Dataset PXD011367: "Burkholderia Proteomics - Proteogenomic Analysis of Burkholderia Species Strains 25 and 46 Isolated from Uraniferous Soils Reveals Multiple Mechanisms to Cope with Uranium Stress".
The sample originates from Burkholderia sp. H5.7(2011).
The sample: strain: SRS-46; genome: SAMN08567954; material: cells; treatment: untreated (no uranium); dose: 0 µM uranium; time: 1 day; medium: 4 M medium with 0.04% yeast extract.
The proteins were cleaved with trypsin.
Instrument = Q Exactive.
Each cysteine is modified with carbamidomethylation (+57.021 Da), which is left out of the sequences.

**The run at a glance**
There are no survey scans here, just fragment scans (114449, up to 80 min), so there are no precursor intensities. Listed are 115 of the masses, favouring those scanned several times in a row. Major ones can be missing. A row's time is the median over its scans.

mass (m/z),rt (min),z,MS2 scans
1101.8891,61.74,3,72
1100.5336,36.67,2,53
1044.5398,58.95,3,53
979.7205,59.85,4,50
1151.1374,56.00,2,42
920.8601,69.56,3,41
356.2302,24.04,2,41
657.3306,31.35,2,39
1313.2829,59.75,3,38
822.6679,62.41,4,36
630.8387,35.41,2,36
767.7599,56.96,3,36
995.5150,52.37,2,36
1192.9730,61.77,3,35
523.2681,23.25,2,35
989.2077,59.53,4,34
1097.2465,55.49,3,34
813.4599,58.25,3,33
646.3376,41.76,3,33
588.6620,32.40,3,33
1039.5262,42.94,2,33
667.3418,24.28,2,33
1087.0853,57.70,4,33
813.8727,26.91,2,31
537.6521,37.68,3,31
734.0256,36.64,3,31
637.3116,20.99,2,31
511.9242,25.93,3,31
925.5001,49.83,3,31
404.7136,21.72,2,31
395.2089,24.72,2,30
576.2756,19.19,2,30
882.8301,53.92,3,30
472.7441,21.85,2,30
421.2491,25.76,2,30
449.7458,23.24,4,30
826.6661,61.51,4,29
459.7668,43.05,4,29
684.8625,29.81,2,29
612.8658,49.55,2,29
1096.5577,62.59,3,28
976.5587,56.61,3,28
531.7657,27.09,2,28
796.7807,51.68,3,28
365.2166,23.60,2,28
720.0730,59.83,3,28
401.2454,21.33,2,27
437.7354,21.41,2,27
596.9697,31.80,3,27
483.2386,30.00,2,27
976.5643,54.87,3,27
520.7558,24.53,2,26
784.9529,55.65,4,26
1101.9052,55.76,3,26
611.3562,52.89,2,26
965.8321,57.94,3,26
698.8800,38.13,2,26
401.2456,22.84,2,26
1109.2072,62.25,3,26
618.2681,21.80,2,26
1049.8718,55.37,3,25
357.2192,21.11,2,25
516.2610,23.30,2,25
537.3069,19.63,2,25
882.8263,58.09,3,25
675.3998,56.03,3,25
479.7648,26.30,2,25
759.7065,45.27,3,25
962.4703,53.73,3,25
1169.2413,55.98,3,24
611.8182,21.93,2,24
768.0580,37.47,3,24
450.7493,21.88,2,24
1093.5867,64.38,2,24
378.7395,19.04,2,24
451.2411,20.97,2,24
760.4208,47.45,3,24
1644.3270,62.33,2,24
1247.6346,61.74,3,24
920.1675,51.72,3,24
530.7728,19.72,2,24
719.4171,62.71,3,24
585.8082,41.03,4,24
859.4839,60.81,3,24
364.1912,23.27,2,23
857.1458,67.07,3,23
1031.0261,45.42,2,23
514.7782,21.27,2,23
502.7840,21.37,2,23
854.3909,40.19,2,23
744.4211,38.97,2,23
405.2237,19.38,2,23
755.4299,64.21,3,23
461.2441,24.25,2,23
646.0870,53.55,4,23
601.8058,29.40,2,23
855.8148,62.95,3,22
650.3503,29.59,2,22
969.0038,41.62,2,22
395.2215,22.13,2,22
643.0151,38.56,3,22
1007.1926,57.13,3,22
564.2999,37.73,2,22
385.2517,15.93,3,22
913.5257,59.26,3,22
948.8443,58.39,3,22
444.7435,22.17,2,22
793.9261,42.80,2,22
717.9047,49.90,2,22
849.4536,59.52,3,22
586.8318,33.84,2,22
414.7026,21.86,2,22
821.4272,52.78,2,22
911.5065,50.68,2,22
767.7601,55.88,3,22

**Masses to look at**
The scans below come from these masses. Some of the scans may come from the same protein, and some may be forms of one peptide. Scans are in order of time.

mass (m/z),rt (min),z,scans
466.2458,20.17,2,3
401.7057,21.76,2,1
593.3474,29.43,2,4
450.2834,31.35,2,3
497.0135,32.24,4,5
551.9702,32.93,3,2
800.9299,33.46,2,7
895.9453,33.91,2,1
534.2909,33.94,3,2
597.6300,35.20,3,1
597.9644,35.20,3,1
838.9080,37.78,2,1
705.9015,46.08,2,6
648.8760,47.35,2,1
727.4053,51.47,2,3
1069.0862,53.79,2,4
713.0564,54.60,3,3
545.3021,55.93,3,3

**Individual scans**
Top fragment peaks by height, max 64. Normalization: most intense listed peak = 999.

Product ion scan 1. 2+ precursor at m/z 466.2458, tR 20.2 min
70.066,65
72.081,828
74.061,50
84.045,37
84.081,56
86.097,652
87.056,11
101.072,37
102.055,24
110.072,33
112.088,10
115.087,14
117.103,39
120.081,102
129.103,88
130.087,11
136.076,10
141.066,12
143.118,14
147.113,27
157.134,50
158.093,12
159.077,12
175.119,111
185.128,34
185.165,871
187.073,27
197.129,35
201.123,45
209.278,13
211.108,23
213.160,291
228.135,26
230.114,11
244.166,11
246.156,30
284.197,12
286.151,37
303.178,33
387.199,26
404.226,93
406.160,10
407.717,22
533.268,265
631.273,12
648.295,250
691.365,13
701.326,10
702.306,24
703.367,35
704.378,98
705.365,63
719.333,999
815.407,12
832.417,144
Top hit: VLADETQR 99%
From: Periplasmic chaperone PpiD (WJ33_21820, A0A103RLP9, Burkholderia ubonensis)
Peak assignments:
- y6, 719.333
- a2, 185.165
- immonium V, 72.081
- immonium L/I, 86.097
- b2, 213.160
- y4, 533.268
- y5, 648.295
- y7, 832.417
- y1, 175.119
- y3, 404.226
- immonium T, 74.061
- int. LA-CO, 157.134
- y2-NH3, 286.151
- immonium E-H2O, 84.045
- immonium Q, 101.072
- int. LA, 185.128
- y2, 303.178
- int. AD, 187.073
- y3-NH3, 387.199
- immonium E, 102.055
- y6-NH3, 702.306
- y5-NH3, 631.273
- b3, 284.197
- y1-NH3, 158.093
- int. AD-CO, 159.077
- int. TQ, 230.114
- y6-H2O, 701.326
- immonium R-NH3, 112.088

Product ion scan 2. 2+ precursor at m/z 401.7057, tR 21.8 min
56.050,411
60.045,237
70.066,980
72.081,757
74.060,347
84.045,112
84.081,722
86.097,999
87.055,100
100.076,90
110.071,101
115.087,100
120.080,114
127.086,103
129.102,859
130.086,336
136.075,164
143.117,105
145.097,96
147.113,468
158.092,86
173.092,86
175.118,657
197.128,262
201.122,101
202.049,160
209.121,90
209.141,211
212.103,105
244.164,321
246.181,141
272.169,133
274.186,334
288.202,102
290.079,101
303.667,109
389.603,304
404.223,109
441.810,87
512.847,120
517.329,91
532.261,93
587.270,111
Top hit: none found

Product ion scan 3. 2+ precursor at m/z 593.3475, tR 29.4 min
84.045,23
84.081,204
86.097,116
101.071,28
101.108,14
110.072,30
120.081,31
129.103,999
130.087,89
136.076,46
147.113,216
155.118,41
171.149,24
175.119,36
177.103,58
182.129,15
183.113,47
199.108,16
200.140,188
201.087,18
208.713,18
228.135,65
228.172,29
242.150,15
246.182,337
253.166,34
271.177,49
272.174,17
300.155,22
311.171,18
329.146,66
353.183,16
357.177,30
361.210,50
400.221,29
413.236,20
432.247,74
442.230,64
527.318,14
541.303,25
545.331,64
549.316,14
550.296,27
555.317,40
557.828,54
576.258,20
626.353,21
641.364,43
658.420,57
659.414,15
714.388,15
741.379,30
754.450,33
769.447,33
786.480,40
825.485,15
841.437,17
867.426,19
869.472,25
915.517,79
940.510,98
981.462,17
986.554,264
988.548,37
Top hit: AKAEQLLADVK 99%
From: Periplasmic chaperone PpiD (WJ33_21820, A0A103RLP9, Burkholderia ubonensis)
Peak assignments:
- y1-H2O, 129.103
- y2, 246.182
- y9, 986.554
- y1, 147.113
- immonium K-NH3, 84.081
- b2, 200.140
- immonium L/I, 86.097
- b9, 940.510
- y1-NH3, 130.087
- y8, 915.517
- y4, 432.247
- int. AEQ, 329.146
- y5, 545.331
- int. AEQL, 442.230
- y6, 658.420
- y10^2, 557.828
- y3, 361.210
- b3, 271.177
- b2-NH3, 183.113
- b6, 641.364
- y7, 786.480
- b3-H2O, 253.166
- b7, 754.450
- y7-NH3, 769.447
- y2-H2O, 228.172
- b4, 400.221
- immonium Q, 101.071
- immonium E-H2O, 84.045
- int. LAD, 300.155
- int. AE, 201.087
- int. QL, 242.150
- b2-H2O, 182.129
- b8, 825.485
- immonium K, 101.108
- y5-H2O, 527.318
- y10-NH3^2, 549.316

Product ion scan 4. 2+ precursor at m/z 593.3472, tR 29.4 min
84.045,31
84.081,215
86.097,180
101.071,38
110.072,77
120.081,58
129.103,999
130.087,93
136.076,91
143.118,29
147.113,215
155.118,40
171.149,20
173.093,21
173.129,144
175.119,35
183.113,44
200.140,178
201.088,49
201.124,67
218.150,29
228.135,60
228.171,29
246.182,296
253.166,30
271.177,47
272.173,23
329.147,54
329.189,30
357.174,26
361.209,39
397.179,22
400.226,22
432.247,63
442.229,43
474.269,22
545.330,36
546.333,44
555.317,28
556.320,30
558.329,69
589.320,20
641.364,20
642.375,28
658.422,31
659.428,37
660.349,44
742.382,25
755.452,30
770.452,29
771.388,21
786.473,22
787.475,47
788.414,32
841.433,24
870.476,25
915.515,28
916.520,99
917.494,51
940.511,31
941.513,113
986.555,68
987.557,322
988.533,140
The same precursor as scan 3 and at about the same time. The peaks in common include that scan's y1, y2, y3, y4, y5, y7, y8 and y9.
Top hit: AKAEQLLADVK 99%
From: Periplasmic chaperone PpiD (WJ33_21820, A0A103RLP9, Burkholderia ubonensis)
Peak assignments:
- y1-H2O, 129.103
- y2, 246.182
- y1, 147.113
- immonium K-NH3, 84.081
- immonium L/I, 86.097
- b2, 200.140
- y1-NH3, 130.087
- y9, 986.555
- y4, 432.247
- int. AEQ, 329.147
- b3, 271.177
- b2-NH3, 183.113
- int. AEQL, 442.229
- y3, 361.209
- immonium Q, 101.071
- y5, 545.330
- b9, 940.511
- immonium E-H2O, 84.045
- b3-H2O, 253.166
- y2-H2O, 228.171
- y8, 915.515
- y7, 786.473
- b6, 641.364

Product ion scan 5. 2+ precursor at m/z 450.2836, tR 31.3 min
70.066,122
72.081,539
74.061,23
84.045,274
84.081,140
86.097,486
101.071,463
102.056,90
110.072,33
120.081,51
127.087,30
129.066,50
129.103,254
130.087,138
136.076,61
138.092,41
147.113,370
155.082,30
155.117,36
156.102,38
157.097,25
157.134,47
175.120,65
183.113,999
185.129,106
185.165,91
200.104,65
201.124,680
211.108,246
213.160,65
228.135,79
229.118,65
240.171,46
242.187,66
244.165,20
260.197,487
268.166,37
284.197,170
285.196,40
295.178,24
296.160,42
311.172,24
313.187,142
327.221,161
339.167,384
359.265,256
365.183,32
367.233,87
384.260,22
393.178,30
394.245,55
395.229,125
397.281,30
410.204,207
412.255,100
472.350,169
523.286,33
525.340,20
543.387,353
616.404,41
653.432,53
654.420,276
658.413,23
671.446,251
Top hit: EVQALVLK 99%
From: Periplasmic chaperone PpiD (WJ33_21820, A0A103RLP9, Burkholderia ubonensis)
Peak assignments:
- a2, 201.124
- immonium V, 72.081
- y2, 260.197
- immonium L/I, 86.097
- immonium Q, 101.071
- b3-H2O, 339.167
- y1, 147.113
- y5, 543.387
- y6-NH3, 654.420
- immonium E-H2O, 84.045
- y3, 359.265
- y1-H2O, 129.103
- y6, 671.446
- b2-H2O, 211.108
- b4-H2O, 410.204
- int. ALV, 284.197
- y4, 472.350
- int. QAL, 313.187
- immonium K-NH3, 84.081
- y1-NH3, 130.087
- int. AL, 185.129
- int. VQAL, 412.255
- int. LV-CO, 185.165
- a1, 102.056
- int. VQ, 228.135
- y2-H2O, 242.187
- int. LV, 213.160
- int. QA, 200.104
- b2, 229.118
- int. AL-CO, 157.134
- b5-H2O, 523.286
- int. ALVL, 397.281

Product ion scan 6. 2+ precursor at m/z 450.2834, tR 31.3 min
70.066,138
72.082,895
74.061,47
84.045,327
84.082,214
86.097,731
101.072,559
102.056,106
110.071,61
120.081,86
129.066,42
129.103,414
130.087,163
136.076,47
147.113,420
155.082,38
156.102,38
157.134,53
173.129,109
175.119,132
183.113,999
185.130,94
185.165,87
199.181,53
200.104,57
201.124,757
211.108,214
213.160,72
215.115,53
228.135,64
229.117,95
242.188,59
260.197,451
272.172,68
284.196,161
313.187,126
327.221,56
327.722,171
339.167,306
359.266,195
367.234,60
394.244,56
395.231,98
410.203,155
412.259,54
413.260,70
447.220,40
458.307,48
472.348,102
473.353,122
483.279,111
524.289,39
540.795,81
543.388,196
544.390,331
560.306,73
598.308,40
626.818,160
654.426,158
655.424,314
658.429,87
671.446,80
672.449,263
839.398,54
Same precursor as scan 5 and at about the same time. Shared peaks include scan 5's b2, y1, y2, y3, y4, y5 and y6.
Top hit: EVQALVLK 99%
From: Periplasmic chaperone PpiD (WJ33_21820, A0A103RLP9, Burkholderia ubonensis)
Peak assignments:
- immonium V, 72.082
- a2, 201.124
- immonium L/I, 86.097
- immonium Q, 101.072
- y2, 260.197
- y1, 147.113
- y1-H2O, 129.103
- immonium E-H2O, 84.045
- b3-H2O, 339.167
- b2-H2O, 211.108
- immonium K-NH3, 84.082
- y5, 543.388
- y3, 359.266
- y1-NH3, 130.087
- int. ALV, 284.196
- y6-NH3, 654.426
- b4-H2O, 410.203
- int. QAL, 313.187
- a1, 102.056
- y4, 472.348
- b2, 229.117
- int. AL, 185.130
- int. LV-CO, 185.165
- y6, 671.446
- int. LV, 213.160
- int. VQ, 228.135
- y2-H2O, 242.188
- int. QA, 200.104
- int. VQAL, 412.259
- int. AL-CO, 157.134

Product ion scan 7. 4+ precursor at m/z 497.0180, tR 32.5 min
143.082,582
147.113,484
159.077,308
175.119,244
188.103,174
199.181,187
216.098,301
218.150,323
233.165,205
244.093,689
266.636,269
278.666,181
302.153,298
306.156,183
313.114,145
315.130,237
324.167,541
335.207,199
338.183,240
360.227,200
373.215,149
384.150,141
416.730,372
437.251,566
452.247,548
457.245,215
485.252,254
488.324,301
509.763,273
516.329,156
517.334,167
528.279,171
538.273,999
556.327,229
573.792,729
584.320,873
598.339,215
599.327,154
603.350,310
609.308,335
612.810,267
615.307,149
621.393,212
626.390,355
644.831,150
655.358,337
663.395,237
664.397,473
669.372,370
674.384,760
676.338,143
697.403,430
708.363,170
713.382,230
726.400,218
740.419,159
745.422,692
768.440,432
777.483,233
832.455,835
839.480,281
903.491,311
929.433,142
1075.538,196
Top hit: VSHIFIAAAGDASAADKAAAK 99%
From: Periplasmic chaperone PpiD (WJ33_21820, A0A103RLP9, Burkholderia ubonensis)
Peak assignments:
- y12^2, 538.273
- b5, 584.320
- y9, 832.455
- y7, 674.384
- y13^2, 573.792
- y8, 745.422
- int. AGD, 244.093
- int. AA, 143.082
- b4, 437.251
- y10^2, 452.247
- b3, 324.167
- y1, 147.113
- b7, 768.440
- b6, 697.403
- y9^2, 416.730
- y14^2, 609.308
- y2, 218.150
- y10, 903.491
- y6, 603.350
- int. AS, 159.077
- y5, 488.324
- b8, 839.480
- y11^2, 509.763
- int. SHIF, 485.252
- int. SHI, 338.183
- int. AAGD, 315.130
- a5, 556.327
- y4, 360.227
- y12, 1075.538
- b3-H2O, 306.156
- y15^2, 644.831
- y8^2, 373.215

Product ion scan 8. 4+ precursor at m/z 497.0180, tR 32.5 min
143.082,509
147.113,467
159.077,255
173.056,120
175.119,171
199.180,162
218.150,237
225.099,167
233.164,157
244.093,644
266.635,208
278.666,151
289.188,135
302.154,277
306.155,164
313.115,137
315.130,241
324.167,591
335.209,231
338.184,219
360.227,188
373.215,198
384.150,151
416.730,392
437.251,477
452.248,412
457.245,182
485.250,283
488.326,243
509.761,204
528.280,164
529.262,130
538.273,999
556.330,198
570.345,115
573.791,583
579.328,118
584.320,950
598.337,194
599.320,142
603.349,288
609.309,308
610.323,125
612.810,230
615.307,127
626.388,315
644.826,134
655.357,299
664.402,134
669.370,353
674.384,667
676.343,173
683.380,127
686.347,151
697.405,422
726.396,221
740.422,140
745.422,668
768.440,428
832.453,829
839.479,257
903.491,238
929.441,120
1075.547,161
Same precursor as scan 7 and at about the same time. Recurring here: that scan's y10, y10^2, y11^2, y12, y12^2, y13^2, y14^2 and y15^2.
Top hit: VSHIFIAAAGDASAADKAAAK 99%
From: Periplasmic chaperone PpiD (WJ33_21820, A0A103RLP9, Burkholderia ubonensis)
Peak assignments:
- y12^2, 538.273
- b5, 584.320
- y9, 832.453
- y8, 745.422
- y7, 674.384
- int. AGD, 244.093
- b3, 324.167
- y13^2, 573.791
- int. AA, 143.082
- b4, 437.251
- y1, 147.113
- b7, 768.440
- b6, 697.405
- y10^2, 452.248
- y9^2, 416.730
- y14^2, 609.309
- y6, 603.349
- int. SHIF, 485.250
- b8, 839.479
- int. AS, 159.077
- int. AAGD, 315.130
- y10, 903.491
- y2, 218.150
- int. SHI, 338.184
- y11^2, 509.761
- y8^2, 373.215
- y4, 360.227
- int. SH, 225.099
- b3-H2O, 306.155
- y12, 1075.547
- y3, 289.188
- y15^2, 644.826
- int. GD, 173.056

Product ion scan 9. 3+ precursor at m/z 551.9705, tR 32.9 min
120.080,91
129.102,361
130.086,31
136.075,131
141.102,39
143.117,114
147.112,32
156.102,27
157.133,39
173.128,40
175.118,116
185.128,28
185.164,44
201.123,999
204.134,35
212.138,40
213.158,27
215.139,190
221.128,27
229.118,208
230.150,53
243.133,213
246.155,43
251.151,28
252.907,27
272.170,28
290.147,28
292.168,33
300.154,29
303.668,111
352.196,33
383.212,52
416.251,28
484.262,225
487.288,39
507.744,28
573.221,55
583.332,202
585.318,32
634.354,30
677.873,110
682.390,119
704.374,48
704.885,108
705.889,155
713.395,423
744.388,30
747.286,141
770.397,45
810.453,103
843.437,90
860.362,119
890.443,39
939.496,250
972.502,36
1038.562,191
Top hit: DIASTKVEQVVTHAR 99%
From: ATP-dependent Clp protease adapter protein ClpS (clpS, A0A081V1Z8, Burkholderia cepacia)
Peak assignments:
- a2, 201.123
- y13^2, 713.395
- y8, 939.496
- y4, 484.262
- b2, 229.118
- y5, 583.332
- y9, 1038.562
- y6, 682.390
- y1, 175.118
- y12^2, 677.873
- y7, 810.453
- int. TK, 230.150
- y3, 383.212
- y2, 246.155
- int. TK-H2O, 212.138
- int. IA-CO, 157.133
- b9, 972.502
- y5^2, 292.168
- y11^2, 634.354
- b3, 300.154
- int. STKV, 416.251
- int. IA, 185.128

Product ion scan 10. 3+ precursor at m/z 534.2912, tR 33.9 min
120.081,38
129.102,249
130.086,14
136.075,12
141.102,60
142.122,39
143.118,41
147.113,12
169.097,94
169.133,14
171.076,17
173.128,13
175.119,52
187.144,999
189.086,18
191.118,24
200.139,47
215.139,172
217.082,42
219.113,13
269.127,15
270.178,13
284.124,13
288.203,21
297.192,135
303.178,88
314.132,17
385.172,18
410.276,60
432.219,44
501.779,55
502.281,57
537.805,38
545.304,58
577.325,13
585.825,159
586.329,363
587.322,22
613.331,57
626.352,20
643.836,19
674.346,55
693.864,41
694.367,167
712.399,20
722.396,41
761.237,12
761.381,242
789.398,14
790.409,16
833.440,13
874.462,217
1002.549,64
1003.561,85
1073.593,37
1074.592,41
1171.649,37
Top hit: TITDPAKISEIEQR 99%
From: Uncharacterized protein (C5615_30785, A0A2S8IBV1, Burkholderia cepacia)
Peak assignments:
- a2, 187.144
- y6, 761.381
- y7, 874.462
- b2, 215.139
- y10^2, 585.825
- int. PAK, 297.192
- int. PA, 169.097
- y2, 303.178
- y8, 1002.549
- int. PA-CO, 141.102
- int. PAKI, 410.276
- y4, 545.304
- y8^2 M+1, 502.281
- y5, 674.346
- y8^2, 501.779
- y1, 175.119
- int. AK, 200.139
- y3, 432.219
- int. TD, 217.082
- y9 M+1, 1074.592
- y12^2, 693.864
- y9, 1073.593
- int. PAKISE, 626.352
- int. TDPA, 385.172
- int. TD-CO, 189.086
- int. TDP, 314.132
- int. DPA, 284.124

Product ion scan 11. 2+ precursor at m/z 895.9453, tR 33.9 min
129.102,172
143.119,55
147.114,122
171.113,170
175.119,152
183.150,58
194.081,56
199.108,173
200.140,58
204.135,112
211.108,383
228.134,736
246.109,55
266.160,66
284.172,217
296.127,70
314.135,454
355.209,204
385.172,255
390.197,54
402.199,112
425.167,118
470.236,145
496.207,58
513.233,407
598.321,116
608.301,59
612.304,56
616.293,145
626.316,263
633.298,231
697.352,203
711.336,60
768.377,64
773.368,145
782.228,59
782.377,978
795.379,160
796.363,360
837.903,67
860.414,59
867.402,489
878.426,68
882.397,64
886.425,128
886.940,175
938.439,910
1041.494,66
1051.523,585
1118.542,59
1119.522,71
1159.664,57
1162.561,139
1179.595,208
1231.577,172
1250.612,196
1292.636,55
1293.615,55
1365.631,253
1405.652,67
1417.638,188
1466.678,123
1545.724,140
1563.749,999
Top hit: VQPTDAQLAAYYDAHK 99%
From: Periplasmic chaperone PpiD (WJ33_21820, A0A103RLP9, Burkholderia ubonensis)
Peak assignments:
- y14, 1563.749
- y14^2, 782.377
- y8, 938.439
- b2, 228.134
- y9, 1051.523
- y7, 867.402
- int. PTD, 314.135
- int. PTDAQ, 513.233
- b2-NH3, 211.108
- y6, 796.363
- int. PTDAQL, 626.316
- int. PTDA, 385.172
- y12, 1365.631
- y5, 633.298
- y2, 284.172
- y3, 355.209
- y11, 1250.612
- precursor-H2O^2, 886.940
- int. PT, 199.108
- y1-H2O, 129.102
- int. PT-CO, 171.113
- y14-H2O^2, 773.368
- y4, 470.236
- y14-H2O, 1545.724
- y10-NH3, 1162.561
- y13, 1466.678
- y1, 147.114
- int. PTD-H2O, 296.127
- y2-H2O, 266.160
- a2, 200.140
- b6, 612.304

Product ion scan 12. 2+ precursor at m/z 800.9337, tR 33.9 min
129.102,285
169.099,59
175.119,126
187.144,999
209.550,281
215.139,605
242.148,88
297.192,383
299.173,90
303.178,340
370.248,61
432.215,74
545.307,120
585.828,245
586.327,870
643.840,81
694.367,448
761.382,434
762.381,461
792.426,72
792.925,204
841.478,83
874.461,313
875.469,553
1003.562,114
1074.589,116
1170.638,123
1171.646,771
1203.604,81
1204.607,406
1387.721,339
Same neutral mass as scan 10, in a different charge state and at about the same time. Recurring here: scan 10's b2, y1, y2, y3, y4, y6, y7 and y10^2.
Top hit: TITDPAKISEIEQR 99%
From: Uncharacterized protein (C5615_30785, A0A2S8IBV1, Burkholderia cepacia)
Peak assignments:
- a2, 187.144
- b2, 215.139
- y6, 761.382
- int. PAK, 297.192
- y2, 303.178
- y7, 874.461
- y10^2, 585.828
- y1, 175.119
- y10, 1170.638
- y4, 545.307
- y3, 432.215
- precursor-NH3^2, 792.426

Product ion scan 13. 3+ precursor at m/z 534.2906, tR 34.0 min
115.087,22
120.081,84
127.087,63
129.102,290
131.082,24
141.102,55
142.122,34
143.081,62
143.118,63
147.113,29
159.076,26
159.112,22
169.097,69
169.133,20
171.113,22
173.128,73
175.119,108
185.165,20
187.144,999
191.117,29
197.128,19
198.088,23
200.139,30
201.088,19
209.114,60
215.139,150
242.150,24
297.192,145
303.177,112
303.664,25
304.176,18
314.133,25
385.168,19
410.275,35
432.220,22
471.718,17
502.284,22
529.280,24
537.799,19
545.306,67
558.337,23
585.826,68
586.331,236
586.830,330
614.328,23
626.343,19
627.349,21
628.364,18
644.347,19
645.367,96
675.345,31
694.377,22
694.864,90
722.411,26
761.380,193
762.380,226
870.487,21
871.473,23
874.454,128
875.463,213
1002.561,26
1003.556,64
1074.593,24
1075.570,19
Same precursor as scan 10 and at about the same time. The peaks in common include that scan's y1, y2, y3, y4, y6, y7, y8 and y10^2.
Top hit: TITDPAKISEIEQR 99%
From: Uncharacterized protein (C5615_30785, A0A2S8IBV1, Burkholderia cepacia)
Peak assignments:
- a2, 187.144
- y6, 761.380
- b2, 215.139
- int. PAK, 297.192
- y7, 874.454
- y2, 303.177
- y1, 175.119
- y10^2, 585.826
- y4, 545.306
- int. PAKI, 410.275
- y8, 1002.561
- int. TDP, 314.133
- y3, 432.220
- b2-H2O, 197.128

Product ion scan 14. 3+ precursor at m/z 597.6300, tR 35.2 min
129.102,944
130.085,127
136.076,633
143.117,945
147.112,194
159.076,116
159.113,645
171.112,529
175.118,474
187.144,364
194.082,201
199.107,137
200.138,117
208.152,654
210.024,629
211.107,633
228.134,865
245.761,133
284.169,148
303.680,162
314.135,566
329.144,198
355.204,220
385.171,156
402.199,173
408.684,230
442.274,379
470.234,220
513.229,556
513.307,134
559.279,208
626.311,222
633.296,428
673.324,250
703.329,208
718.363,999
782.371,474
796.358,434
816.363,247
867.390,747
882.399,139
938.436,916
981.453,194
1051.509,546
Same neutral mass as scan 11, in a different charge state. The peaks in common include that scan's y3, y4, y5, y6, y7, y8, y9 and y14^2.
Top hit: VQPTDAQLAAYYDAHK 99%
From: Periplasmic chaperone PpiD (WJ33_21820, A0A103RLP9, Burkholderia ubonensis)
Peak assignments:
- y1-H2O, 129.102
- y8, 938.436
- b2, 228.134
- y7, 867.390
- b2-NH3, 211.107
- immonium Y, 136.076
- int. PTD, 314.135
- int. PTDAQ, 513.229
- y9, 1051.509
- y14^2, 782.371
- y6, 796.358
- y5, 633.296
- int. PTDAQL, 626.311
- y3, 355.204
- y4, 470.234
- y1, 147.112
- int. PTDA, 385.171
- y2, 284.169
- y1-NH3, 130.085
- a2, 200.138

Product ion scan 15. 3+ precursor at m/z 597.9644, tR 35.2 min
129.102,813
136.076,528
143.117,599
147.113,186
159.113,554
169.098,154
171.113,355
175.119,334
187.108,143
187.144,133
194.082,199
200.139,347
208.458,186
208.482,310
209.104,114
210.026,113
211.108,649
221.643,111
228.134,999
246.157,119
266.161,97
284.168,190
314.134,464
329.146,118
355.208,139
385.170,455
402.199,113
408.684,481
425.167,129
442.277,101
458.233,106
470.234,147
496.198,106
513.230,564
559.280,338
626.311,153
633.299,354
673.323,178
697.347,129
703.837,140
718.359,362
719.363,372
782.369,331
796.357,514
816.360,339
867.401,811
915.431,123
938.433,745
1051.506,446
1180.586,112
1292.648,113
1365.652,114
Top hit: VQPTDAQLAAYYDAHK as its M+1 isotope 99%
From: Periplasmic chaperone PpiD (WJ33_21820, A0A103RLP9, Burkholderia ubonensis)
Peak assignments:
- b2, 228.134
- y1-H2O, 129.102
- y7, 867.401
- y8, 938.433
- b2-NH3, 211.108
- int. PTDAQ, 513.230
- immonium Y, 136.076
- y6, 796.357
- int. PTD, 314.134
- int. PTDA, 385.170
- y9, 1051.506
- y5, 633.299
- a2, 200.139
- y14^2, 782.369
- y2, 284.168
- y1, 147.113
- int. PTDAQL, 626.311
- y4, 470.234
- y3, 355.208
- y12, 1365.652
- int. AH, 209.104
- y2-H2O, 266.161

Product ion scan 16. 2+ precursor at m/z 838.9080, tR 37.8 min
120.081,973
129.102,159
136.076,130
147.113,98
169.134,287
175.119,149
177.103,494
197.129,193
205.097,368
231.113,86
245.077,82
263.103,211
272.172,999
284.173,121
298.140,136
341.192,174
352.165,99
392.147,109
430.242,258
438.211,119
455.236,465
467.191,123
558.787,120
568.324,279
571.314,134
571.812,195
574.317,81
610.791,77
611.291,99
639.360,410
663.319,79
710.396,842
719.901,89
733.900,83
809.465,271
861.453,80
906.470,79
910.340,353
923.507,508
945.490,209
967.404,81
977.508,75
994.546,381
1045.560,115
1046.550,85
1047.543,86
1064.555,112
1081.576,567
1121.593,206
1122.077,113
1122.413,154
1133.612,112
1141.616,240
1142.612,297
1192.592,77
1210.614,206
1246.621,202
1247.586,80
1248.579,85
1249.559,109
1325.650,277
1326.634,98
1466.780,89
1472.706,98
Top hit: no reliable match

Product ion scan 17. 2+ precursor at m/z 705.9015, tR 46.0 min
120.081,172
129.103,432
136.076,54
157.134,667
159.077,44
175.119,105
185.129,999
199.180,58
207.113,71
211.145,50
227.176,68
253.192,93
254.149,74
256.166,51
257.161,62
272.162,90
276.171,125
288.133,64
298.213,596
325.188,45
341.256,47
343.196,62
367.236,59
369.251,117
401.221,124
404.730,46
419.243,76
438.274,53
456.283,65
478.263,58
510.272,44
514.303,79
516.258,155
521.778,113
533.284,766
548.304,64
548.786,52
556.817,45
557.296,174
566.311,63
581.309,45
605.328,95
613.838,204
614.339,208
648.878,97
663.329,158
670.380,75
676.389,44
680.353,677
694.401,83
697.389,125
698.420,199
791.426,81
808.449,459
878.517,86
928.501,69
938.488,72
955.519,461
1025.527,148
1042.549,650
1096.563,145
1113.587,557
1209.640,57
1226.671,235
Top hit: ALLASFKFPFRN 99%
From: Large ribosomal subunit protein uL5 (rplE, A0A118N580, Burkholderia ubonensis)
Peak assignments:
- b2, 185.129
- y4, 533.284
- y5, 680.353
- a2, 157.134
- y8, 1042.549
- b3, 298.213
- y9, 1113.587
- y7, 955.519
- y6, 808.449
- y10, 1226.671
- y10^2 M+1, 614.339
- y10^2, 613.838
- y9^2, 557.296
- immonium F, 120.081
- y5-NH3, 663.329
- y4-NH3, 516.258
- y8-NH3, 1025.527
- y9-NH3, 1096.563
- int. FK, 276.171
- precursor-NH3^2, 697.389
- b4, 369.251
- y8^2, 521.778
- y10-NH3^2, 605.328
- int. LAS, 272.162
- b8, 878.517
- y6-NH3, 791.426
- y11^2, 670.380
- int. LAS-H2O, 254.149
- y7-NH3, 938.488
- int. LL, 227.176
- b5, 456.283
- int. FPFR, 548.304
- y7^2, 478.263
- int. LL-CO, 199.180
- y10-NH3, 1209.640
- b5-H2O, 438.274
- y9-NH3^2, 548.786
- a4, 341.256
- y6^2, 404.730
- int. SFKF, 510.272
- int. AS, 159.077

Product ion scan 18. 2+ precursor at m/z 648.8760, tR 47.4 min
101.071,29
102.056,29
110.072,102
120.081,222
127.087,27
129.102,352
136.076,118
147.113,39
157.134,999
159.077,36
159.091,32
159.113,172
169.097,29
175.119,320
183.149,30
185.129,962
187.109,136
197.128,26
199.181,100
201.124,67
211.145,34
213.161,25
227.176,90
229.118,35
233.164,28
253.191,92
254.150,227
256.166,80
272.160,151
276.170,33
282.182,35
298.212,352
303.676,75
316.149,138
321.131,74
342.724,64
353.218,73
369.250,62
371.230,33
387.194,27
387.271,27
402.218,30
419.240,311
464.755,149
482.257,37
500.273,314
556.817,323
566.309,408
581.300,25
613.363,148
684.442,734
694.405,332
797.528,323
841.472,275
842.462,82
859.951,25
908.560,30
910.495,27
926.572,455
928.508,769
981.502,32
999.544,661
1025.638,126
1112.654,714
Relative to scan 17, the neutral mass is about 114.05 Da lighter. Shared peaks include that scan's b2, b3 and b4. Shifted by that mass: scan 17's y4 to 419.240 (y3 here), y5 to 566.309 (y4 here), y6 to 694.405 (y5 here), y7 to 841.472 (y6 here), y8 to 928.508 (y7 here).
Top hit: ALLASFKFPFR 99%
From: Large ribosomal subunit protein uL5 (rplE, A0A118N580, Burkholderia ubonensis)
Peak assignments:
- a2, 157.134
- b2, 185.129
- y7, 928.508
- y8, 999.544
- y4, 566.309
- b3, 298.212
- y5, 694.405
- y9^2, 556.817
- y1, 175.119
- y8^2, 500.273
- y3, 419.240
- y6, 841.472
- immonium F, 120.081
- y7^2, 464.755
- y10^2, 613.363
- int. LL-CO, 199.181
- int. LL, 227.176
- b4, 369.250
- int. AS, 159.077
- int. FK, 276.170
- y3-NH3, 402.218
- y7-H2O, 910.495
Probably co-isolated: AISVELPTVLVR, charge 2, m/z 648.90; its peaks: b3 272.160, b4 371.230, y3 387.271, y6 684.442, y7 797.528, y8 926.572, y9 1025.638

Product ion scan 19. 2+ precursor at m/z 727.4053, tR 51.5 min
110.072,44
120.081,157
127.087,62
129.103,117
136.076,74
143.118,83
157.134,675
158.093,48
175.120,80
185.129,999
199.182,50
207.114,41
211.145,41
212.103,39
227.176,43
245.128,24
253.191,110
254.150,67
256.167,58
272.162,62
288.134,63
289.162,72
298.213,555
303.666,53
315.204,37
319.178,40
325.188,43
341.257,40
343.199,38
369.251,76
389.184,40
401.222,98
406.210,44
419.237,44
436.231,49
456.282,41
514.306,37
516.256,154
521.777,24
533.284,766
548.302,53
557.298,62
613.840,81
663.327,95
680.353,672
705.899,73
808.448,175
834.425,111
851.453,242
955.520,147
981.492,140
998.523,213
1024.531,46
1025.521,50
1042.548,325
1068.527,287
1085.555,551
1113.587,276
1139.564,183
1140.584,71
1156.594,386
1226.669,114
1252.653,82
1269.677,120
Relative to scan 17, this peptide measures about 43.01 Da heavier. Recurring here: that scan's b2, b3, b4, b5, y4 and y5. Shifted by that mass: that scan's y6 to 851.453, y7 to 998.523, y8 to 1085.555, y9 to 1156.594, y10 to 1269.677.
Top hit: ALLASFK[Carbamyl]FPFRN 90%
From: Large ribosomal subunit protein uL5 (rplE, A0A118N580, Burkholderia ubonensis)
Peak assignments:
- b2, 185.129
- y4, 533.284
- a2, 157.134
- y5, 680.353
- b3, 298.213
- y8, 1085.555
- y9, 1156.594
- y8-NH3, 1068.527
- y6, 851.453
- y7, 998.523
- y9-NH3, 1139.564
- immonium F, 120.081
- y4-NH3, 516.256
- y7-NH3, 981.492
- y10, 1269.677
- y6-NH3, 834.425
- y5-NH3, 663.327
- y10-NH3, 1252.653
- b4, 369.251
- y2, 289.162
- int. LAS-H2O, 254.150
- int. LAS, 272.162
- int. FPFR, 548.302
- int. LL-CO, 199.182
- y3, 436.231
- int. SFK[Carbamyl], 406.210
- int. LL, 227.176
- b5, 456.282
- a4, 341.257
- int. FK[Carbamyl], 319.178
- int. FP, 245.128

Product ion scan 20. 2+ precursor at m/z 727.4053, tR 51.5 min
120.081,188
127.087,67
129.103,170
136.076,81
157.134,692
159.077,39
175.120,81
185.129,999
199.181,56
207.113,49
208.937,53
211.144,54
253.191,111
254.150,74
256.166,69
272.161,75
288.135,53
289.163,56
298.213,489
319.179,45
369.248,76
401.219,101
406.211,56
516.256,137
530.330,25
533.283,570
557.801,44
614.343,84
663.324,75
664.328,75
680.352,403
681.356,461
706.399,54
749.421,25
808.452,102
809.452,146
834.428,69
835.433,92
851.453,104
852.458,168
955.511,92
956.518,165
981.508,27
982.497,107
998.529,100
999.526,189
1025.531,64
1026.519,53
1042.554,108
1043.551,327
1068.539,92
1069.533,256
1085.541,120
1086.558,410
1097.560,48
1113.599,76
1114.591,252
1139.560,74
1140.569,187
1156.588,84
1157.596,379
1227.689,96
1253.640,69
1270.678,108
Same precursor as scan 19 and at about the same time. Recurring here: that scan's b3, b4, y2, y4, y5, y6, y7 and y9.
Top hit: ALLASFK[Carbamyl]FPFRN 90%
From: Large ribosomal subunit protein uL5 (rplE, A0A118N580, Burkholderia ubonensis)
Peak assignments:
- b2, 185.129
- a2, 157.134
- y4, 533.283
- b3, 298.213
- y5, 680.352
- immonium F, 120.081
- y4-NH3, 516.256
- y6, 851.453
- y7, 998.529
- y8-NH3, 1068.539
- y9, 1156.588
- b4, 369.248
- int. LAS, 272.161
- y5-NH3, 663.324
- y9-NH3, 1139.560
- int. LAS-H2O, 254.150
- y6-NH3, 834.428
- int. SFK[Carbamyl], 406.211
- y2, 289.163
- int. FK[Carbamyl], 319.179
- int. AS, 159.077

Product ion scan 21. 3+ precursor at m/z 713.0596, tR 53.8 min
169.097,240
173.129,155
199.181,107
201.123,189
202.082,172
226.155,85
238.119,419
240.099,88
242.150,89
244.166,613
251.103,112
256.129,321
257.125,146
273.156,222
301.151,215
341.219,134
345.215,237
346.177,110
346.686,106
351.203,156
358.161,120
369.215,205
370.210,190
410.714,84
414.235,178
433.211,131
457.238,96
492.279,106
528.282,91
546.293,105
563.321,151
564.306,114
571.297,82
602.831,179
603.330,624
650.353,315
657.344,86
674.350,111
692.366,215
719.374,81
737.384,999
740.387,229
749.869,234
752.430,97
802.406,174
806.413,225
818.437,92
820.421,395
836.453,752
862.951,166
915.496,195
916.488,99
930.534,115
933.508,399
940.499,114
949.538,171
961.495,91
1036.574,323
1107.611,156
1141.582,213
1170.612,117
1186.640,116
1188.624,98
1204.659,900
Top hit: YSLSLQQIPASIVSSAFTPK 99%
From: a variant or close relative of Periplasmic chaperone PpiD (WJ33_21820, A0A103RLP9, Burkholderia ubonensis)
Peak assignments:
- y7, 737.384
- y12, 1204.659
- y8, 836.453
- y2, 244.166
- int. PAS-H2O, 238.119
- b8, 933.508
- b7, 820.421
- y10, 1036.574
- int. PAS, 256.129
- y6, 650.353
- int. PA, 169.097
- y3, 345.215
- y5-H2O^2, 273.156
- b6, 692.366
- int. IPAS, 369.215
- b8-H2O, 915.496
- int. LQQ, 370.210
- int. SL, 201.123
- y12^2, 602.831
- b7-H2O, 802.406
- y9, 949.538
- y11, 1107.611
- int. SL-CO, 173.129
- y5, 563.321
- int. QQ, 257.125
- b4-H2O, 433.211
- b11-H2O, 1170.612
- y12-H2O, 1186.640
- b5, 564.306
- b2, 251.103
- b6-H2O, 674.350
- b3-H2O, 346.177
- y4, 492.279
- b5-H2O, 546.293
- b8-NH3, 916.488
- b11, 1188.624
- int. SLQQ, 457.238
- y8-H2O, 818.437
- int. LQ, 242.150
- y2-H2O, 226.155
- y7-H2O, 719.374

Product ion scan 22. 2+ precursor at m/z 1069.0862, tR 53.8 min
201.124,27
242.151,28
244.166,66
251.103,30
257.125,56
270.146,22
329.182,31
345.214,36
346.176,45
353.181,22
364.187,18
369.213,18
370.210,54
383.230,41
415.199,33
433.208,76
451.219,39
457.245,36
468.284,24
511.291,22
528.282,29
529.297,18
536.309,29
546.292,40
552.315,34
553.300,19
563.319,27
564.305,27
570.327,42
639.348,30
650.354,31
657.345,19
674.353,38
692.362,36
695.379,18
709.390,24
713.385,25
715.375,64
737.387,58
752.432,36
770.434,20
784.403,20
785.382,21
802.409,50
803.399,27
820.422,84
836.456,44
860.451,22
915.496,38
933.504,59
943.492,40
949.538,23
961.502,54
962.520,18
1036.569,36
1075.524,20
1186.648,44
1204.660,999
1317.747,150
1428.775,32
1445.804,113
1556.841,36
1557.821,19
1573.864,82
Same neutral mass as scan 21, in a different charge state and at about the same time. Shared peaks include scan 21's y3, y5, y6, y7, y8, y9, y10 and y12.
Top hit: YSLSLQQIPASIVSSAFTPK 99%
From: a variant or close relative of Periplasmic chaperone PpiD (WJ33_21820, A0A103RLP9, Burkholderia ubonensis)
Peak assignments:
- y12, 1204.660
- y13, 1317.747
- y14, 1445.804
- b7, 820.422
- y15, 1573.864
- b4-H2O, 433.208
- y2, 244.166
- b8, 933.504
- y7, 737.387
- int. QQ, 257.125
- int. LQQ, 370.210
- b7-H2O, 802.409
- b3-H2O, 346.176
- y8, 836.456
- y12-H2O, 1186.648
- b5-H2O, 546.292
- b4, 451.219
- b6-H2O, 674.353
- b8-H2O, 915.496
- b15-H2O, 1556.841
- y3, 345.214
- y10, 1036.569
- int. SLQQ, 457.245
- b6, 692.362
- y14-NH3, 1428.775
- int. SLQ, 329.182
- y6, 650.354
- b2, 251.103
- a5, 536.309
- int. LQ, 242.151
- b5, 564.305
- y5, 563.319
- int. SL, 201.124
- b7-NH3, 803.399
- int. PASIV, 468.284
- y9, 949.538
- b15-NH3, 1557.821
- int. IPAS, 369.213
- b3, 364.187

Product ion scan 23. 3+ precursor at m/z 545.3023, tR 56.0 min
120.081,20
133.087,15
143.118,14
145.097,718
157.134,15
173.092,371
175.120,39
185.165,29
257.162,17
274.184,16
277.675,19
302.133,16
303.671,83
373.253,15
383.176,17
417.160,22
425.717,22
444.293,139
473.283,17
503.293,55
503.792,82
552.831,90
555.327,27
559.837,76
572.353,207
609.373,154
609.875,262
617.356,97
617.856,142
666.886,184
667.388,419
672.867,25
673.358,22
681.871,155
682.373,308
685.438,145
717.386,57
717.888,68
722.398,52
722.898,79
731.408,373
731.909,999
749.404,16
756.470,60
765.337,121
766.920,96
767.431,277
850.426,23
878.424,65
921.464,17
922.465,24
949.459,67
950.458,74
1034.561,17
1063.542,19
Top hit: none found

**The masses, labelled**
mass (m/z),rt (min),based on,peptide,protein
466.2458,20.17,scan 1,VLADETQR,Periplasmic chaperone PpiD (A0A103RLP9)
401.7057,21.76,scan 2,unlabelled,-
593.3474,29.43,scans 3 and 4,AKAEQLLADVK,Periplasmic chaperone PpiD (A0A103RLP9)
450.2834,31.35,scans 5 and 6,EVQALVLK,Periplasmic chaperone PpiD (A0A103RLP9)
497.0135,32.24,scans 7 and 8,VSHIFIAAAGDASAADKAAAK,Periplasmic chaperone PpiD (A0A103RLP9)
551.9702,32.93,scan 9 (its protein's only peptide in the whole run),DIASTKVEQVVTHAR,clpS (rests on one peptide)
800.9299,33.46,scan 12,TITDPAKISEIEQR,Uncharacterized protein (A0A2S8IBV1)
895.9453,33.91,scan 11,VQPTDAQLAAYYDAHK,Periplasmic chaperone PpiD (A0A103RLP9)
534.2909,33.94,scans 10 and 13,TITDPAKISEIEQR,Uncharacterized protein (A0A2S8IBV1)
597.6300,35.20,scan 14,VQPTDAQLAAYYDAHK,Periplasmic chaperone PpiD (A0A103RLP9)
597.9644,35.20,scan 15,VQPTDAQLAAYYDAHK as its M+1 isotope,Periplasmic chaperone PpiD (A0A103RLP9)
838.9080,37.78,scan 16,unlabelled,-
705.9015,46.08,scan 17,ALLASFKFPFRN,rplE
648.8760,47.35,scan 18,ALLASFKFPFR,rplE
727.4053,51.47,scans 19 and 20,ALLASFK[Carbamyl]FPFRN,rplE
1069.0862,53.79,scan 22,YSLSLQQIPASIVSSAFTPK,a variant or close relative of Periplasmic chaperone PpiD (A0A103RLP9)
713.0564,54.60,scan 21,YSLSLQQIPASIVSSAFTPK,a variant or close relative of Periplasmic chaperone PpiD (A0A103RLP9)
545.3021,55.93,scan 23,unlabelled,-

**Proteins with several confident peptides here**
- Scans 1, 3, 4, 5, 6, 7, 8, 11, 14, 15, 21 and 22: 6 peptides of Periplasmic chaperone PpiD (WJ33_21820, A0A103RLP9, Burkholderia ubonensis) or of its close relatives.
- Scans 17, 18, 19 and 20: 2 peptides of Large ribosomal subunit protein uL5 (rplE, A0A118N580, Burkholderia ubonensis). These scans cover residues 168-179 of its 179 residues.